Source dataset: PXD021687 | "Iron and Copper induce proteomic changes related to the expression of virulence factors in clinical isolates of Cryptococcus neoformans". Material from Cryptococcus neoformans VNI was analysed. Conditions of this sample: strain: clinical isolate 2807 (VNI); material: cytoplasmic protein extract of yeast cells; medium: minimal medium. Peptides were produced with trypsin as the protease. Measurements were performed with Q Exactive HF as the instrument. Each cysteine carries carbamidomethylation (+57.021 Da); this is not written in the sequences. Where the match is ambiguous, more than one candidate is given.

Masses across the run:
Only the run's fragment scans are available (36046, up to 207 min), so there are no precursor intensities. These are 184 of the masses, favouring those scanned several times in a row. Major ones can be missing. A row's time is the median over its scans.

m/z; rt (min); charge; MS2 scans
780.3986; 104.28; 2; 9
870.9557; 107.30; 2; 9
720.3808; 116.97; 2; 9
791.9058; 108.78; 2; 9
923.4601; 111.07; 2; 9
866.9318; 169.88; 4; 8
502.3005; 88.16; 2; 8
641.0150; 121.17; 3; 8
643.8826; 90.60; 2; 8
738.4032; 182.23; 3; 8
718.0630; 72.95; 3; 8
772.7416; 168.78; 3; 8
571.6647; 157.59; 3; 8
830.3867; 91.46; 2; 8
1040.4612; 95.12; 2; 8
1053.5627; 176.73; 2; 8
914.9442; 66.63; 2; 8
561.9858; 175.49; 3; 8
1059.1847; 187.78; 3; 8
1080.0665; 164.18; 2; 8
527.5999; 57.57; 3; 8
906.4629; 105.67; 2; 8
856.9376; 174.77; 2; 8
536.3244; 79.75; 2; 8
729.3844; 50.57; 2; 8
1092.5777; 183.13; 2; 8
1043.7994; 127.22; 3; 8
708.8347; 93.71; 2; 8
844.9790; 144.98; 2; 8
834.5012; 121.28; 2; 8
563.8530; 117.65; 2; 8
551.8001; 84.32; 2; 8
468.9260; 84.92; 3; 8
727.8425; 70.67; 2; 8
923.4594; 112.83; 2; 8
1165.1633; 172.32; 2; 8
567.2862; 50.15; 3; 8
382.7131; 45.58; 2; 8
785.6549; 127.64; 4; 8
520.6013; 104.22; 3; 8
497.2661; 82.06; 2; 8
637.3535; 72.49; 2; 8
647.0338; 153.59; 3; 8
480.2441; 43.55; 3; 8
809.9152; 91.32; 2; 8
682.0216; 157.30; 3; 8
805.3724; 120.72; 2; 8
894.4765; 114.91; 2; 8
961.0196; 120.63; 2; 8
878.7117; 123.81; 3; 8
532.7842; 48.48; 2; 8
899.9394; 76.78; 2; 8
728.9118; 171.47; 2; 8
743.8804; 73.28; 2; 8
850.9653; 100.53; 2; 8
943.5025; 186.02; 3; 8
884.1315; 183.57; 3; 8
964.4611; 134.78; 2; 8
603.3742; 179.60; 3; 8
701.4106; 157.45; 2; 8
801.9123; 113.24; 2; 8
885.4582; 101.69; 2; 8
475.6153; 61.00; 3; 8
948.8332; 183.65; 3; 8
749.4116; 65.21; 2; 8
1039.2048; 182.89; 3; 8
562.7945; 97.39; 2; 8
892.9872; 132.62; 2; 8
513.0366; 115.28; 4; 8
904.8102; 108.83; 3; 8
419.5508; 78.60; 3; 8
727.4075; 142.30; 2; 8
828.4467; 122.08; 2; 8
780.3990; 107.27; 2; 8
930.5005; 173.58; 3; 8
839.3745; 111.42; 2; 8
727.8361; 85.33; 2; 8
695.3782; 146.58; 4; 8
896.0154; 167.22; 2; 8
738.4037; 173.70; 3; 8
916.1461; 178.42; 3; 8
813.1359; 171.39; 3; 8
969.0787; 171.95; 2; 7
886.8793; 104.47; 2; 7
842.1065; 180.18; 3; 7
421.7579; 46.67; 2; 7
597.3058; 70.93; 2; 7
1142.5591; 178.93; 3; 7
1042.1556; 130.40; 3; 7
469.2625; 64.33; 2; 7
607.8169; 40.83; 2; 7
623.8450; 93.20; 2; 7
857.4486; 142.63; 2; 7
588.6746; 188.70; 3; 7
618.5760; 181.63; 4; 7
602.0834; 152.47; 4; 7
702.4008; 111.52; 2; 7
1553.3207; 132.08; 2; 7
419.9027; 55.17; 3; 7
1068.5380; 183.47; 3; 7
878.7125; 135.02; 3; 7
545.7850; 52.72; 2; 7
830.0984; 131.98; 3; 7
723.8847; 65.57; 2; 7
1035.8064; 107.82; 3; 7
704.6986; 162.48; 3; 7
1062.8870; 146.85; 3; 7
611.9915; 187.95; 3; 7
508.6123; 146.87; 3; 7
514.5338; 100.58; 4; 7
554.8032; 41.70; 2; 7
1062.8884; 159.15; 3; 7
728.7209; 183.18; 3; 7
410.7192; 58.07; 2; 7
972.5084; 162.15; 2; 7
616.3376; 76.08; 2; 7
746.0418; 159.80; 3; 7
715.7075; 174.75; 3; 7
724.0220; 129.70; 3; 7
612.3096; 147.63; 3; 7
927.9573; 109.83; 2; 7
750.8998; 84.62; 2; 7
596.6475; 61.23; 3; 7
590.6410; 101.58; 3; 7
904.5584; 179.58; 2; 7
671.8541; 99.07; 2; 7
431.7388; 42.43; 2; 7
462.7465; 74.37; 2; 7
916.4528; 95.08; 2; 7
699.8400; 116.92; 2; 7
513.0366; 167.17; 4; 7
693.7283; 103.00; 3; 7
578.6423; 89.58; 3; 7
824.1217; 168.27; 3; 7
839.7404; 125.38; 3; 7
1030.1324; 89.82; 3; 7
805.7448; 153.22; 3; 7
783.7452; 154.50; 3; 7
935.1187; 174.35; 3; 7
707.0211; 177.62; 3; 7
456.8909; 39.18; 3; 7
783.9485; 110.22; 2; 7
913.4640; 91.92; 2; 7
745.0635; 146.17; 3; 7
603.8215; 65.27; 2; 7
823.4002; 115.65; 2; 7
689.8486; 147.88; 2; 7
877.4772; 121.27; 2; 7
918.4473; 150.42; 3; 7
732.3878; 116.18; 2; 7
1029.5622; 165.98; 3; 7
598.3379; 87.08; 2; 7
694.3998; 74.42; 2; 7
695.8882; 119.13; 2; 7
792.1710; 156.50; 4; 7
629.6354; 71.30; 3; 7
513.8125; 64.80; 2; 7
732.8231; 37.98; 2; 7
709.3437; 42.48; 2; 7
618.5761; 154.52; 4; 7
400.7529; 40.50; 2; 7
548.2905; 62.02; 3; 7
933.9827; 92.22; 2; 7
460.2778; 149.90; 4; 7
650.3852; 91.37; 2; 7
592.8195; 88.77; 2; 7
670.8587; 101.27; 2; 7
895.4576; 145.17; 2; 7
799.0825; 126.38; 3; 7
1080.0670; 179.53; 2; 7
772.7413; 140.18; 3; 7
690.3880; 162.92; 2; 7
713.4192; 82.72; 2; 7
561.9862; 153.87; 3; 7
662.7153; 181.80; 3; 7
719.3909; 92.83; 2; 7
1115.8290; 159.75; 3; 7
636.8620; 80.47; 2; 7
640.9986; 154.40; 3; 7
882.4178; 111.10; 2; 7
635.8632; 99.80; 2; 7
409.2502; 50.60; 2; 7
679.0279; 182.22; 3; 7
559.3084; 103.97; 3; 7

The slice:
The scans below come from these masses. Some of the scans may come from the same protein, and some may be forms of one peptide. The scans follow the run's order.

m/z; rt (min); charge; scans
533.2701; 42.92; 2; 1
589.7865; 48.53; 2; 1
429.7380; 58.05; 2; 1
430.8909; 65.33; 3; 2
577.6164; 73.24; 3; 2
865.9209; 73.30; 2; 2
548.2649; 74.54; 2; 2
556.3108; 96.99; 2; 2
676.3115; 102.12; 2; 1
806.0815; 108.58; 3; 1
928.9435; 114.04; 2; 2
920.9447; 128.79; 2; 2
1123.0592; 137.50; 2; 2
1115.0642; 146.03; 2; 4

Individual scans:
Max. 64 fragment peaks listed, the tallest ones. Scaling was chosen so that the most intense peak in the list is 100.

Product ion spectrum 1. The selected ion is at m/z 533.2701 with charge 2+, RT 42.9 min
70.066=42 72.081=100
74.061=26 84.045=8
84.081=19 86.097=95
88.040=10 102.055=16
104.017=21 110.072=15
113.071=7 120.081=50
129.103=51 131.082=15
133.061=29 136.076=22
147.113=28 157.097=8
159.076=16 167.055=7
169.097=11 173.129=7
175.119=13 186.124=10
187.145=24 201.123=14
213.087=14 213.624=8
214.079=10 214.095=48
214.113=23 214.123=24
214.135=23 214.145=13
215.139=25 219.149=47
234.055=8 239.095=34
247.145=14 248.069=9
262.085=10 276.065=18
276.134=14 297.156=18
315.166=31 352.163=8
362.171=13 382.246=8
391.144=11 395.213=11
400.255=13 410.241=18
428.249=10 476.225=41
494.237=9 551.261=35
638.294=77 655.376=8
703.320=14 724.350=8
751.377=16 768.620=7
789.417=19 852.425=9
Identified fragments: y1 175.119; y4 494.237; y5 551.261; y5^2 276.134; y6 638.294; y7 751.377; y8 852.425; b4 315.166; b5 428.249; y4-H2O 476.225; b4-H2O 297.156; b5-H2O 410.241; a3 186.124; a5 400.255; V immonium 72.081; T immonium 74.061; L/I immonium 86.097
Suggested sequence: GGVTLSGSMTR (high, 90%)
From: F-actin-capping protein subunit beta (CNAG_03900, J9VP09)

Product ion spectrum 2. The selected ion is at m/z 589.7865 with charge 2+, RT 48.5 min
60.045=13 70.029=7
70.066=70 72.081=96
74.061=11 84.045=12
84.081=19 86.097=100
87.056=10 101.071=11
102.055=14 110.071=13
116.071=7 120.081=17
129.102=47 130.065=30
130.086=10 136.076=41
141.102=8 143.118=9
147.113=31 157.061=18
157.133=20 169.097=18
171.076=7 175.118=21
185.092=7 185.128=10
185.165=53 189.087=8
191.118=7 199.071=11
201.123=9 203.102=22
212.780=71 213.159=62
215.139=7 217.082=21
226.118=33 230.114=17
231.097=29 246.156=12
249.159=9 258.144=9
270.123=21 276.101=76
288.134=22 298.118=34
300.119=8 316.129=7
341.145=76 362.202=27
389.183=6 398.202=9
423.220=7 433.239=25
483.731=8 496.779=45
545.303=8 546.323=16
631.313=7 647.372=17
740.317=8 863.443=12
Identified fragments: y1 147.113; y3 362.202; y4 433.239; y5 546.323; y6 647.372; y8 863.443; b2 316.129; y1-H2O 129.102; y1-NH3 130.086; y2-NH3 258.144; y8-H2O^2 423.220; b2-H2O 298.118; a1 102.055; a2 288.134; S immonium 60.045; T immonium 74.061; E-H2O immonium 84.045; K-NH3 immonium 84.081; L/I immonium 86.097; Q immonium 101.071
Suggested sequence: EWSETLASQK (very high, 99%)
From: Uncharacterized protein (CNAG_04801, J9W087)

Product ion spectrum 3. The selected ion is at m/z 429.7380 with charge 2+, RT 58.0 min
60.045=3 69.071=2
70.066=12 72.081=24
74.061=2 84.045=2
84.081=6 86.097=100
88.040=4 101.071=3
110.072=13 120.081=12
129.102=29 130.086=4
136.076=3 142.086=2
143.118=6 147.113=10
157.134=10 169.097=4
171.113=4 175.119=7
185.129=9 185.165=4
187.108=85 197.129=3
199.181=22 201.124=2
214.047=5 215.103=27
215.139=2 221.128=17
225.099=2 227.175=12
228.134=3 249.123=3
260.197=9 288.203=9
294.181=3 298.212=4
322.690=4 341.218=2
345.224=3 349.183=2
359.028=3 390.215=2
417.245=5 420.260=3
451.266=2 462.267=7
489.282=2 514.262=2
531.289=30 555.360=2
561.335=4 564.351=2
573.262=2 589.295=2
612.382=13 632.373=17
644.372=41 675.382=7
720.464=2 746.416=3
Identified fragments: y1 175.119; y2 288.203; y3 417.245; y4 531.289; y5 644.372; y5^2 322.690; b2 215.103; y4-NH3 514.262; a1 88.040; a2 187.108; int(IN) 228.134; V immonium 72.081; E-H2O immonium 84.045; L/I immonium 86.097
Suggested sequence: DVINELR (moderate, 75%)
From: F-actin-capping protein subunit beta (CNAG_03900, J9VP09), if the peptide is right
Likely co-fragmented peptide: IASVVGWK/2 at m/z 430.26, with y1 147.113; b2 185.129; y3 390.215; y4 489.282; y6 675.382; y7 746.416

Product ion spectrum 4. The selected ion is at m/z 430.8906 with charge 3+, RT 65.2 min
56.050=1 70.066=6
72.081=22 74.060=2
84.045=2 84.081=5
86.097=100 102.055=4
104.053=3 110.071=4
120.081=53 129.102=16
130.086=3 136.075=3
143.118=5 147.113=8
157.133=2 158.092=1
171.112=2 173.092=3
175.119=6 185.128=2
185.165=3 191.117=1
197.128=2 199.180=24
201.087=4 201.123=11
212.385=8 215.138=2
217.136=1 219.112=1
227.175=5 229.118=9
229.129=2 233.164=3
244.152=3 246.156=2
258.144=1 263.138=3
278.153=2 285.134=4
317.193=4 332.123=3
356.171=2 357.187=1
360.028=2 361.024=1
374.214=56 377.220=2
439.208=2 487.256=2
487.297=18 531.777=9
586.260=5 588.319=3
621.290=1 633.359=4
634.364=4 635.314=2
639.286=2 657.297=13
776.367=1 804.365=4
Identified fragments: y1 175.119; y2 246.156; y3 317.193; y4 374.214; y5 487.297; y5^2 244.152; y6 634.364; b2 285.134; b3 356.171; b5 586.260; b6 657.297; b7 804.365; y1-NH3 158.092; y2-NH3 229.129; y4-NH3 357.187; b4-H2O 439.208; b6-H2O 639.286; a7 776.367; int(LG-CO) 143.118; int(LG) 171.112; int(AT) 173.092; int(FA-CO) 191.117; int(EA) 201.087; int(FA) 219.112; T immonium 74.060; E-H2O immonium 84.045; L/I immonium 86.097; E immonium 102.055; H immonium 110.071; F immonium 120.081
Suggested sequence: HFATEAFLGAAR (very high, 99%)
From: Uncharacterized protein (CNAG_04801, J9W087)

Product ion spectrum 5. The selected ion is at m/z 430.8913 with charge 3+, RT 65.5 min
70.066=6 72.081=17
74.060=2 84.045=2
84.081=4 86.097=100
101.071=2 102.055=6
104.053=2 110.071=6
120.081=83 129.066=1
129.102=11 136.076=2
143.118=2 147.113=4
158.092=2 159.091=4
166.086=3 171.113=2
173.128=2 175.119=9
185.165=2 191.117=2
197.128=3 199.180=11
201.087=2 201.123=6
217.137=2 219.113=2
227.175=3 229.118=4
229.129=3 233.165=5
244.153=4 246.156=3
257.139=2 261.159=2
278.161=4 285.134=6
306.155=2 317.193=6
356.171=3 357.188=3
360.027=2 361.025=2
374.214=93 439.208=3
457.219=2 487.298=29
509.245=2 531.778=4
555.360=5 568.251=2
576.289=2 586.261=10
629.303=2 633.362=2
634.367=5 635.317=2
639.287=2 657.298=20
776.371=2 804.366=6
Same precursor as scan 4 and at about the same time. Recurring here: that scan's b7, y1, y2, y3, y4, y5, y5^2 and y6.
Identified fragments: y1 175.119; y2 246.156; y3 317.193; y4 374.214; y5 487.298; y5^2 244.153; y6 634.367; b2 285.134; b3 356.171; b4 457.219; b5 586.261; b6 657.298; b7 804.366; y1-NH3 158.092; y2-NH3 229.129; y4-NH3 357.188; b4-H2O 439.208; b5-H2O 568.251; b6-H2O 639.287; a2 257.139; a6 629.303; a7 776.371; int(GA-CO) 101.071; int(GA) 129.066; int(LG-CO) 143.118; int(LG) 171.113; int(FA-CO) 191.117; int(EA) 201.087; int(FA) 219.113; int(FL-CO) 233.165; int(FL) 261.159; T immonium 74.060; E-H2O immonium 84.045; L/I immonium 86.097; E immonium 102.055; H immonium 110.071; F immonium 120.081
Suggested sequence: HFATEAFLGAAR (very high, 99%)
From: Uncharacterized protein (CNAG_04801, J9W087)

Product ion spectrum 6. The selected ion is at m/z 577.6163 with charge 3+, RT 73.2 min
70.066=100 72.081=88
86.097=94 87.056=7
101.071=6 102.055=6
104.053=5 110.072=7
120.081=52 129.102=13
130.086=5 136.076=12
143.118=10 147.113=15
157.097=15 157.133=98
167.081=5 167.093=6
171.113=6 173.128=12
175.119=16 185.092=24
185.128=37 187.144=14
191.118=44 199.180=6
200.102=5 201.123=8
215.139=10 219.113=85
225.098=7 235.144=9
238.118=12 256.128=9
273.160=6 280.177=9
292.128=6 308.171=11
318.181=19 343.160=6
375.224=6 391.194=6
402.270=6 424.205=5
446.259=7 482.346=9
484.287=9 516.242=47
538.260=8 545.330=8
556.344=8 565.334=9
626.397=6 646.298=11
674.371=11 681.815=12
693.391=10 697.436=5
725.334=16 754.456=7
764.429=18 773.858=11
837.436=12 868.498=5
Identified fragments: y1 175.119; y3 391.194; y4 538.260; y7^2 424.205; y11^2 646.298; y12^2 681.815; y13^2 725.334; y14^2 773.858; y14^3 516.242; b2 185.128; a2 157.133; int(PS-CO) 157.097; int(PS-H2O) 167.081; int(SI-CO) 173.128; int(PS) 185.092; int(SI) 201.123; int(PSA-H2O) 238.118; int(PSA) 256.128; int(PSAS) 343.160; P immonium 70.066; L/I immonium 86.097; E immonium 102.055; H immonium 110.072; F immonium 120.081
Suggested sequence: ALPSASIEDATHFTDR (very high, 99%)
From: Uncharacterized protein (CNAG_04801, J9W087)

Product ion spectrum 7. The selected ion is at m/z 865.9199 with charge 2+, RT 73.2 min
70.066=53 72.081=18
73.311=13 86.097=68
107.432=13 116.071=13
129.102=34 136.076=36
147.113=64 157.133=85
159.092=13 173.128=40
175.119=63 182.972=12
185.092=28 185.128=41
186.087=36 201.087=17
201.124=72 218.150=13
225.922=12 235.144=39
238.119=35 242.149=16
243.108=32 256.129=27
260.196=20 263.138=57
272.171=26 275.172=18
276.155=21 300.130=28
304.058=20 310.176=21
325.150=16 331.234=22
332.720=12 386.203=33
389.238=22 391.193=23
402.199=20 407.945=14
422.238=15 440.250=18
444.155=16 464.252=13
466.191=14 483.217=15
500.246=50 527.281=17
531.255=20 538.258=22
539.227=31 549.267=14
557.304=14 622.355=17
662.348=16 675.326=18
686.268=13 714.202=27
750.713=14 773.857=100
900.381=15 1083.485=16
The same neutral mass as scan 6, at another charge and at about the same time. Shared peaks include that scan's b2, y1, y3, y4 and y14^2.
Identified fragments: y1 175.119; y3 391.193; y4 538.258; y5 675.326; y14^2 773.857; b2 185.128; b5 440.250; b6 527.281; b5-H2O 422.238; b7-H2O 622.355; a2 157.133; int(PSA-H2O) 238.119; int(PSA) 256.129; P immonium 70.066; L/I immonium 86.097
Suggested sequence: ALPSASIEDATHFTDR (high, 90%)
From: Uncharacterized protein (CNAG_04801, J9W087)

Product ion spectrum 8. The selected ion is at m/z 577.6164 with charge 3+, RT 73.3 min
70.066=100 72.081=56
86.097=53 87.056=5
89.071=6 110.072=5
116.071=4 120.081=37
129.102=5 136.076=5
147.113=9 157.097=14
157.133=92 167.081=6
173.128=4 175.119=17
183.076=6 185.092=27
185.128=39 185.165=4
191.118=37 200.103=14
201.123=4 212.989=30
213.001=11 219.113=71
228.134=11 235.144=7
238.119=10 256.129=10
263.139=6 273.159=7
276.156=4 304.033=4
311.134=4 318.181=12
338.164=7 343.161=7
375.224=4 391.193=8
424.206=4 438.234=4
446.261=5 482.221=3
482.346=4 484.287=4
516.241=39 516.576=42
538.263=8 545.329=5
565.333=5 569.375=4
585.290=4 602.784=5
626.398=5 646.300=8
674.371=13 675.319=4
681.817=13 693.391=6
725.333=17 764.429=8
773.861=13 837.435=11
Same precursor as scan 6 and at about the same time. The peaks in common include that scan's y3, y4, y7^2, y11^2, y12^2, y13^2, y14^2 and y14^3.
Identified fragments: y1 175.119; y3 391.193; y4 538.263; y5 675.319; y5^2 338.164; y7^2 424.206; y10^2 602.784; y11^2 646.300; y12^2 681.817; y13^2 725.333; y14^2 773.861; y14^3 516.241; b2 185.128; a2 157.133; int(PS-CO) 157.097; int(PS-H2O) 167.081; int(SI-CO) 173.128; int(PS) 185.092; int(SI) 201.123; int(PSA-H2O) 238.119; int(PSA) 256.129; int(PSAS) 343.161; int(PSASIE) 585.290; P immonium 70.066; L/I immonium 86.097; H immonium 110.072; F immonium 120.081; y14^3 isotope 516.576
Suggested sequence: ALPSASIEDATHFTDR (very high, 99%)
From: Uncharacterized protein (CNAG_04801, J9W087)

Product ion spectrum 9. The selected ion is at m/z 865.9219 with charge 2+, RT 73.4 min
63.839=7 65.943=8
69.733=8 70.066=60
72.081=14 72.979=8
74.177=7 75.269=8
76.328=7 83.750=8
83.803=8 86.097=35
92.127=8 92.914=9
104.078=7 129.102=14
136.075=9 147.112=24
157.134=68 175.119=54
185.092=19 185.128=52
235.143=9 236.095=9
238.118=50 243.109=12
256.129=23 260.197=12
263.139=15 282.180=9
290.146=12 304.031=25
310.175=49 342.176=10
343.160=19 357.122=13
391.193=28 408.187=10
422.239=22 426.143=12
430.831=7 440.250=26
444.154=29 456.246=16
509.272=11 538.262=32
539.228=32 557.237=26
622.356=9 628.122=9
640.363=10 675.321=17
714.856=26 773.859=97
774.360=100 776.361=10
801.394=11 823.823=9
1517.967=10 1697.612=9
The same neutral mass as scan 8, at another charge and at about the same time. The peaks in common include that scan's b2, y1, y3, y4, y5 and y14^2.
Identified fragments: y1 175.119; y2 290.146; y3 391.193; y4 538.262; y5 675.321; y6 776.361; y14^2 773.859; b2 185.128; b3 282.180; b5 440.250; b7 640.363; b5-H2O 422.239; b6-H2O 509.272; b7-H2O 622.356; a2 157.134; int(PS) 185.092; int(PSA-H2O) 238.118; int(PSA) 256.129; int(PSAS) 343.160; int(PSASI) 456.246; P immonium 70.066; L/I immonium 86.097; y14^2 isotope 774.360
Suggested sequence: ALPSASIEDATHFTDR (very high, 99%)
From: Uncharacterized protein (CNAG_04801, J9W087)

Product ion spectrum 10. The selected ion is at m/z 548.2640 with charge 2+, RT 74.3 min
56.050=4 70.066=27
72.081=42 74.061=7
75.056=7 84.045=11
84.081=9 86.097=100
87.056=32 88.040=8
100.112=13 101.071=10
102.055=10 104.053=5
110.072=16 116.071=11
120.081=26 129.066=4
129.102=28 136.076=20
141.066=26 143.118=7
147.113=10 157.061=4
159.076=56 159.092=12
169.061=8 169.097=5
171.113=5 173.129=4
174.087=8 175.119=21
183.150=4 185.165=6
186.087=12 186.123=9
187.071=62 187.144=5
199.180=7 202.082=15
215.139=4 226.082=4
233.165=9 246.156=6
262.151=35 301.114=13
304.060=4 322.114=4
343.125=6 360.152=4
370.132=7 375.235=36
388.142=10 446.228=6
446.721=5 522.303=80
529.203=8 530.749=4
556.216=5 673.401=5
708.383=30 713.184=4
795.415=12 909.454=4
Identified fragments: y1 175.119; y2 262.151; y3 375.235; y4 522.303; y5 708.383; y6 795.415; y7 909.454; b2 187.071; b3 301.114; b4 388.142; y7-H2O^2 446.228; y7-NH3^2 446.721; b2-H2O 169.061; b4-H2O 370.132; b5-H2O 556.216; a2 159.076; a4 360.152; int(NS-CO) 174.087; int(NS) 202.082; E-H2O immonium 84.045; L/I immonium 86.097; N immonium 87.056; E immonium 102.055; F immonium 120.081; W immonium 159.092
Suggested sequence: GENSWFLSR (very high, 99%)
From: Uncharacterized protein (CNAG_04801, J9W087)

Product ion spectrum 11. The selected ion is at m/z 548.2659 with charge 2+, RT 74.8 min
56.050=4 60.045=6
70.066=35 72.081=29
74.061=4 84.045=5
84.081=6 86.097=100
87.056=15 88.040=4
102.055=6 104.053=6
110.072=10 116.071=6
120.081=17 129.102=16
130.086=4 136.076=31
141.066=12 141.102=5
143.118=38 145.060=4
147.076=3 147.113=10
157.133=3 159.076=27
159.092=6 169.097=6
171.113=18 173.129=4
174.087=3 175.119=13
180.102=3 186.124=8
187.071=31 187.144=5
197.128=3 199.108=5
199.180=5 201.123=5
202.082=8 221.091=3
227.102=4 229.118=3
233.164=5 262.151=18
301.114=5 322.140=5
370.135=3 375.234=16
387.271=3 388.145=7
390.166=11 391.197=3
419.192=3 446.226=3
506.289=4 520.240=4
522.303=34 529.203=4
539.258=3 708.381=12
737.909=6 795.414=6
Same precursor as scan 10 and at about the same time. Recurring here: scan 10's b3, b4, y1, y2, y3, y4, y5 and y6.
Identified fragments: y1 175.119; y2 262.151; y3 375.234; y4 522.303; y5 708.381; y6 795.414; b2 187.071; b3 301.114; b4 388.145; y7-H2O^2 446.226; b4-H2O 370.135; a2 159.076; parent-H2O^2 539.258; int(LS-CO) 173.129; int(NS-CO) 174.087; int(LS) 201.123; int(NS) 202.082; S immonium 60.045; E-H2O immonium 84.045; L/I immonium 86.097; N immonium 87.056; E immonium 102.055; F immonium 120.081; W immonium 159.092
Suggested sequence: GENSWFLSR (very high, 99%)
From: Uncharacterized protein (CNAG_04801, J9W087)

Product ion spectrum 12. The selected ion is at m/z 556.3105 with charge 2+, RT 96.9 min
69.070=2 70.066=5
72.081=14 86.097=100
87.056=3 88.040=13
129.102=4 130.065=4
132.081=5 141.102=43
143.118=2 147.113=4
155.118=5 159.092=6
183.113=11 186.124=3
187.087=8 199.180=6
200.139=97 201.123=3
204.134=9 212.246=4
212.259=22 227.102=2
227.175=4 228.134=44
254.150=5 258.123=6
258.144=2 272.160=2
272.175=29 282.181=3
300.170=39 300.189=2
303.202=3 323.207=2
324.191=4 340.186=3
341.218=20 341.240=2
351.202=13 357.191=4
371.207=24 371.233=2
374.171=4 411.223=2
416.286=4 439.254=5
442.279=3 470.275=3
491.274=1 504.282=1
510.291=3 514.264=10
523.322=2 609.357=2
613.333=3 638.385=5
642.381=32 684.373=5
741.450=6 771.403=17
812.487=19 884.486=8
Identified fragments: y1 147.113; y2 204.134; y3 351.202; y4 514.264; y5 613.333; y6 684.373; y7 771.403; y8 884.486; b2 228.134; b3 341.218; y1-H2O 129.102; y2-H2O 186.124; b3-H2O 323.207; b3-NH3 324.191; b4-NH3 411.223; a1 87.056; a2 200.139; int(LS-H2O) 183.113; int(LL-CO) 199.180; int(LS) 201.123; int(LL) 227.175; int(LSA-H2O) 254.150; int(SAV) 258.144; int(LSA) 272.160; V immonium 72.081; L/I immonium 86.097
Suggested sequence: NLLSAVYFGK (very high, 99%)
From: F-actin-capping protein subunit beta (CNAG_03900, J9VP09)
Likely co-fragmented peptide: IWAVPELVGK/2 at m/z 556.33, with b2 300.170; y3 303.202; b3 371.207; y4 416.286; b4 470.275; y6 642.381; y7 741.450; y8 812.487

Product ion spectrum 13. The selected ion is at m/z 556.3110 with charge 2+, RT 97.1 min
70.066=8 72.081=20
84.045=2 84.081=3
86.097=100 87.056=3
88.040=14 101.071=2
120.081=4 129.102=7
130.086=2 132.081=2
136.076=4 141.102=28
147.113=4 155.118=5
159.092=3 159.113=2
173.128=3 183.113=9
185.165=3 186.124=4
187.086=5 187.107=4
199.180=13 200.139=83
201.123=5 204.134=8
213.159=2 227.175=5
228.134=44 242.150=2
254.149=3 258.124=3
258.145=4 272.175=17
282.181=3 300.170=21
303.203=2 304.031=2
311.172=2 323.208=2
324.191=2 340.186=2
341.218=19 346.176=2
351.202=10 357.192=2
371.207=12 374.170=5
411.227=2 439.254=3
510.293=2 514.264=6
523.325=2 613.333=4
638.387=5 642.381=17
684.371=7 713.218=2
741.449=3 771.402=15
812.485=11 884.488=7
Same precursor as scan 12 and at about the same time. Shared peaks include scan 12's y1, y2, y3, y4, y5, y6, y7 and y8.
Identified fragments: y1 147.113; y2 204.134; y3 351.202; y4 514.264; y5 613.333; y6 684.371; y7 771.402; y8 884.488; b2 228.134; b3 341.218; y1-H2O 129.102; y1-NH3 130.086; y2-H2O 186.124; y2-NH3 187.107; b3-H2O 323.208; b3-NH3 324.191; b4-NH3 411.227; a1 87.056; a2 200.139; int(LS-CO) 173.128; int(LS-H2O) 183.113; int(LL-CO) 199.180; int(LS) 201.123; int(LL) 227.175; int(SAV) 258.145; V immonium 72.081; K-NH3 immonium 84.081; L/I immonium 86.097; F immonium 120.081; Y immonium 136.076
Suggested sequence: NLLSAVYFGK (very high, 99%)
From: F-actin-capping protein subunit beta (CNAG_03900, J9VP09)
Likely co-fragmented peptide: IWAVPELVGK/2 at m/z 556.33, with b2 300.170; y3 303.203; b3 371.207; y6 642.381; y7 741.449; y8 812.485

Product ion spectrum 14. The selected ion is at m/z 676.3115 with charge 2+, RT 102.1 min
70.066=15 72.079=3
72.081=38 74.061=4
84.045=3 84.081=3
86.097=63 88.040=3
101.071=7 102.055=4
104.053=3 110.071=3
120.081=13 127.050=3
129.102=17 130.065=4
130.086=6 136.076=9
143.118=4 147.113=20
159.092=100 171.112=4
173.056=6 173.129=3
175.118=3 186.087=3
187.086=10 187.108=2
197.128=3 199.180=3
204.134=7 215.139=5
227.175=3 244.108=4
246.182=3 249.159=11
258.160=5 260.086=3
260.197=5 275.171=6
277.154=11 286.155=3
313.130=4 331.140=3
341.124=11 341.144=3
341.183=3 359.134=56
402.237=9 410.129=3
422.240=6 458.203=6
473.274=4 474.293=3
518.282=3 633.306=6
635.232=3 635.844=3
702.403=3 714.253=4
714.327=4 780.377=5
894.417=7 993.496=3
Identified fragments: y1 147.113; y2 260.197; y4 518.282; y5 633.306; y6 780.377; y7 894.417; y8 993.496; b2 173.056; b3 359.134; b4 458.203; y1-H2O 129.102; y1-NH3 130.086; b3-H2O 341.124; a1 88.040; a3 331.140; int(GW) 244.108; int(WV-CO) 258.160; int(WV) 286.155; V immonium 72.081; E-H2O immonium 84.045; K-NH3 immonium 84.081; L/I immonium 86.097; E immonium 102.055; F immonium 120.081; W immonium 159.092
Suggested sequence: DGWVNFDEELK (very high, 99%)
From: Uncharacterized protein (CNAG_04801, J9W087)

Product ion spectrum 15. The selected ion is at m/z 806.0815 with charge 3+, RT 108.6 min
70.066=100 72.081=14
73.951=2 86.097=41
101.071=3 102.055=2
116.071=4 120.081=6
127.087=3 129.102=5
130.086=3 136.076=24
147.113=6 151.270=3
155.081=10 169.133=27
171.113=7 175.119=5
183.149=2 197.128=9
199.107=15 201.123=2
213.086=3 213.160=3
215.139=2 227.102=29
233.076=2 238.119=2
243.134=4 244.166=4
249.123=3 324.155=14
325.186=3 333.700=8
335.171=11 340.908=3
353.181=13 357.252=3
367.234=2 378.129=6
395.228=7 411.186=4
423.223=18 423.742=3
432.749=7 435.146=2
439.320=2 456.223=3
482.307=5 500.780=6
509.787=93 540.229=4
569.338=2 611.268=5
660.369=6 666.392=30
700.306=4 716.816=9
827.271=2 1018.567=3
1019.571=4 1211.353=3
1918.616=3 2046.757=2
Identified fragments: y1 175.119; y4 482.307; y5 569.338; y6 666.392; y6^2 333.700; y8^2 432.749; y10 1018.567; y10^2 509.787; b6 700.306; y6-NH3^2 325.186; y8-H2O^2 423.742; y10-H2O^2 500.780; int(PG-CO) 127.087; int(PG) 155.081; int(PV-CO) 169.133; int(PT-CO) 171.113; int(PV) 197.128; int(PT) 199.107; int(PE) 227.102; int(PEP) 324.155; int(PGPT) 353.181; int(SPPL) 395.228; int(PEPV) 423.223; P immonium 70.066; V immonium 72.081; L/I immonium 86.097; E immonium 102.055; Y immonium 136.076; y10 isotope 1019.571
Suggested sequence: SPWTNNYLPEPVPGPTPSPPLR (high, 90%)
From: F-actin-capping protein subunit beta (CNAG_03900, J9VP09)

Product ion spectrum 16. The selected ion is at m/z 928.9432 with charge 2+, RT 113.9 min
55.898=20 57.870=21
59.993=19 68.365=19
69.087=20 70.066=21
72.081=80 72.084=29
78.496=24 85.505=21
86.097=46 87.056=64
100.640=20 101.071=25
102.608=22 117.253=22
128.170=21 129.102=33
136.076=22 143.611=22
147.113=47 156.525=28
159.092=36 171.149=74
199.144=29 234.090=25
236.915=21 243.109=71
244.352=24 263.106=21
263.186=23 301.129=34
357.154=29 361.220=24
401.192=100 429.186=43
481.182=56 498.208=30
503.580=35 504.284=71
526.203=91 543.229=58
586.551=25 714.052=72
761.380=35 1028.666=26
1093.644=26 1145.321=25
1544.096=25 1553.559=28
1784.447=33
Identified fragments: y1 147.113; y4 504.284; b3 243.109; b4 429.186; b5 543.229; y1-H2O 129.102; b5-NH3 526.203; a2 101.071; a4 401.192; P immonium 70.066; L/I immonium 86.097; N immonium 87.056; W immonium 159.092
Suggested sequence: GANWNPLDWANNPM(ox)LK (high, 90%)
From: Uncharacterized protein (CNAG_04801, J9W087)

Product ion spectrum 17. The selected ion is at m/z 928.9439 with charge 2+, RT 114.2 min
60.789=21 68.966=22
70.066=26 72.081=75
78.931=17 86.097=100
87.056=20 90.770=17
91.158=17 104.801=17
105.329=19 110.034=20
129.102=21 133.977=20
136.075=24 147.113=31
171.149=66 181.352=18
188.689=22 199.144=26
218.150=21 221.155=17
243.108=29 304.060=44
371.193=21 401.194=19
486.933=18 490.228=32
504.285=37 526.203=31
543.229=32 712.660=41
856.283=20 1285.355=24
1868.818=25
Same precursor as scan 16 and at about the same time. Recurring here: that scan's b3, b5, y1 and y4.
Identified fragments: y1 147.113; y4 504.285; b3 243.108; b5 543.229; y1-H2O 129.102; b5-NH3 526.203; P immonium 70.066; L/I immonium 86.097; N immonium 87.056
Suggested sequence: GANWNPLDWANNPM(ox)LK (high, 90%)
From: Uncharacterized protein (CNAG_04801, J9W087)

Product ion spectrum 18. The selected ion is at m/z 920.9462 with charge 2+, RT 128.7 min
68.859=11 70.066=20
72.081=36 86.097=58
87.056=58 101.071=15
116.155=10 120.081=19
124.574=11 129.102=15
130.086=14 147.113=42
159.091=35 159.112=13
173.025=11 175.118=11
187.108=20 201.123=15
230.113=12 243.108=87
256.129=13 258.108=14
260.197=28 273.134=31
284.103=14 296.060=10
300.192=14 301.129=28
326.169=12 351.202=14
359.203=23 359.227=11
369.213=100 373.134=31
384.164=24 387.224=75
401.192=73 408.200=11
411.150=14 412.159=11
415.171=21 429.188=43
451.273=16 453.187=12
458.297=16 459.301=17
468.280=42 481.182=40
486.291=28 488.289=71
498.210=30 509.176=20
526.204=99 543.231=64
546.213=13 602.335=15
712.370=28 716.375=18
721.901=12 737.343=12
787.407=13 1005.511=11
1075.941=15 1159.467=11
Compared with scan 16, the neutral mass is about 15.99 Da lighter. Shared peaks include that scan's b3, b4, b5 and y1. Shifted by that mass: scan 16's y4 to 488.289.
Identified fragments: y1 147.113; y2 260.197; y4 488.289; y5 602.335; y6 716.375; y7 787.407; b3 243.108; b4 429.188; b5 543.231; y1-H2O 129.102; y1-NH3 130.086; b4-NH3 412.159; b5-NH3 526.204; a2 101.071; a4 401.192; int(PLD) 326.169; int(NWN) 415.171; P immonium 70.066; L/I immonium 86.097; N immonium 87.056; W immonium 159.091
Suggested sequence: GANWNPLDWANNPMLK (very high, 99%)
From: Uncharacterized protein (CNAG_04801, J9W087)

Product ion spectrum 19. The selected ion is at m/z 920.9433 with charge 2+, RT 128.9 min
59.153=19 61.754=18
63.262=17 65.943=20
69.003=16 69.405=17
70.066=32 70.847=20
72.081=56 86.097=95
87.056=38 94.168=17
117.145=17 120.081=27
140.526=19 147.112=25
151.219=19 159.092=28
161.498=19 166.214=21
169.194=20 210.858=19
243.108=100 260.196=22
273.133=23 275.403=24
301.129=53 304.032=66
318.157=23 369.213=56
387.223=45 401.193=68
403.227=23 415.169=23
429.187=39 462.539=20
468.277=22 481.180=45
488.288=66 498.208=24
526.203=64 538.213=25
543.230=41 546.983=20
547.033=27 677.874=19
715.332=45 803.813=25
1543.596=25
Same precursor as scan 18 and at about the same time. The peaks in common include that scan's b3, b4, b5, y1, y2 and y4.
Identified fragments: y1 147.112; y2 260.196; y4 488.288; b3 243.108; b4 429.187; b5 543.230; b5-NH3 526.203; a4 401.193; int(NWN) 415.169; P immonium 70.066; L/I immonium 86.097; N immonium 87.056; W immonium 159.092
Suggested sequence: GANWNPLDWANNPMLK (high, 90%)
From: Uncharacterized protein (CNAG_04801, J9W087)

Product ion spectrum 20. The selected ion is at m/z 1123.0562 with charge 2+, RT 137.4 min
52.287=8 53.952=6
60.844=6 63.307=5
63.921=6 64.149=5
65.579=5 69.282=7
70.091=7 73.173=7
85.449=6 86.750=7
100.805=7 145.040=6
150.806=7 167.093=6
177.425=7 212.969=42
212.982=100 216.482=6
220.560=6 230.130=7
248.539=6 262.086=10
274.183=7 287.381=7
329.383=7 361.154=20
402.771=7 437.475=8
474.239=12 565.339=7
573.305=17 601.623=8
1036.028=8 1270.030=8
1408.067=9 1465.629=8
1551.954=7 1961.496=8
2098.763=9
Identified fragments: b2 262.086; b3 361.154; b4 474.239; b5 573.305
Suggested sequence: M(ox)NVLVPTVFAQPNFFDAYR (low, 60%)
From: Uncharacterized protein (CNAG_04801, J9W087), if the peptide is right

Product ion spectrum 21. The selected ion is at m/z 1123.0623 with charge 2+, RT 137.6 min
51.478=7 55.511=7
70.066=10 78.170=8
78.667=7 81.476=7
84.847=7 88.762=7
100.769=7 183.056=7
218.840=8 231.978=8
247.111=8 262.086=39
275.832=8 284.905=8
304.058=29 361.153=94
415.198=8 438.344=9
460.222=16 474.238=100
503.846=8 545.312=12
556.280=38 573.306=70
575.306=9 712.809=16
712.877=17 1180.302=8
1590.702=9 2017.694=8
Identified fragments: b2 262.086; b3 361.153; b4 474.238; b5 573.306; b5-NH3 556.280; a5 545.312; P immonium 70.066
Suggested sequence: M(ox)NVLVPTVFAQPNFFDAYR (low, 60%)
From: Uncharacterized protein (CNAG_04801, J9W087), if the peptide is right

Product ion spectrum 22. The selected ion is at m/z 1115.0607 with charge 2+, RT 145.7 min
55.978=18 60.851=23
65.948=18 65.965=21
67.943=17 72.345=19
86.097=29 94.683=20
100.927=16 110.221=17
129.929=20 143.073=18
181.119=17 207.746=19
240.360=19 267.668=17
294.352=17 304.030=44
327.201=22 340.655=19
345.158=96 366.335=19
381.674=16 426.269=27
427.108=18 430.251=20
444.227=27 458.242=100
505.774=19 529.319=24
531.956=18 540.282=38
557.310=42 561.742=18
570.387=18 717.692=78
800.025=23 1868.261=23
Identified fragments: b3 345.158; b4 458.242; b5 557.310; b5-NH3 540.282; a4 430.251; a5 529.319; int(NVL) 327.201; int(NVLV) 426.269; int(FAQP) 444.227; L/I immonium 86.097
Suggested sequence: MNVLVPTVFAQPNFFDAYR (low, 60%)
From: Uncharacterized protein (CNAG_04801, J9W087), if the peptide is right

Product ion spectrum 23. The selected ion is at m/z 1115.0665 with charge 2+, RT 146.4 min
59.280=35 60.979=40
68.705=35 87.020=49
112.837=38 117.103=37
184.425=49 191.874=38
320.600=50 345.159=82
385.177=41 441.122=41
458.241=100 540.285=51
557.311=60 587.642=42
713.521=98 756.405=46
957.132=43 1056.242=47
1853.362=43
Identified fragments: b3 345.159; b4 458.241; b5 557.311; b5-NH3 540.285
Suggested sequence: MNVLVPTVFAQPNFFDAYR (low, 60%)
From: Uncharacterized protein (CNAG_04801, J9W087), if the peptide is right

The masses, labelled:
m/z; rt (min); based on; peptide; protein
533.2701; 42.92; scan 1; GGVTLSGSMTR; F-actin-capping protein subunit beta (J9VP09)
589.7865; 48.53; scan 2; EWSETLASQK; Uncharacterized protein (J9W087)
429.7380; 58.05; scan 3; DVINELR (uncertain); F-actin-capping protein subunit beta (J9VP09), if the peptide is right
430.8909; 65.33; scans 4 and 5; HFATEAFLGAAR; Uncharacterized protein (J9W087)
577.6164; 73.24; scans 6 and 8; ALPSASIEDATHFTDR; Uncharacterized protein (J9W087)
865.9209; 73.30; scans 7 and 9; ALPSASIEDATHFTDR; Uncharacterized protein (J9W087)
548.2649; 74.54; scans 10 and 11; GENSWFLSR; Uncharacterized protein (J9W087)
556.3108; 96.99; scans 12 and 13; NLLSAVYFGK; F-actin-capping protein subunit beta (J9VP09)
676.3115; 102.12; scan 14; DGWVNFDEELK; Uncharacterized protein (J9W087)
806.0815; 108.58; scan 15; SPWTNNYLPEPVPGPTPSPPLR; F-actin-capping protein subunit beta (J9VP09)
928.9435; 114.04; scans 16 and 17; GANWNPLDWANNPM(ox)LK; Uncharacterized protein (J9W087)
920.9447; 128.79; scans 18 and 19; GANWNPLDWANNPMLK; Uncharacterized protein (J9W087)
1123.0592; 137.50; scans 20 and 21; M(ox)NVLVPTVFAQPNFFDAYR (uncertain); Uncharacterized protein (J9W087), if the peptide is right
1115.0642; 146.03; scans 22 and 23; MNVLVPTVFAQPNFFDAYR (uncertain); Uncharacterized protein (J9W087), if the peptide is right

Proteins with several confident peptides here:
- Scans 1, 12, 13 and 15: 3 peptides of F-actin-capping protein subunit beta (CNAG_03900, J9VP09). These scans cover residues 91-112, 224-234 and 265-274 of its 309 residues. Scan 3 may belong here too.
- Scans 2, 4, 5, 6, 7, 8, 9, 10, 11, 14, 16, 17, 18 and 19: 6 peptides of Uncharacterized protein (CNAG_04801, J9W087). These scans cover residues 43-52, 63-78, 87-97, 214-225 and 261-285 of its 517 residues. Scans 20, 21, 22 and 23 may belong here too.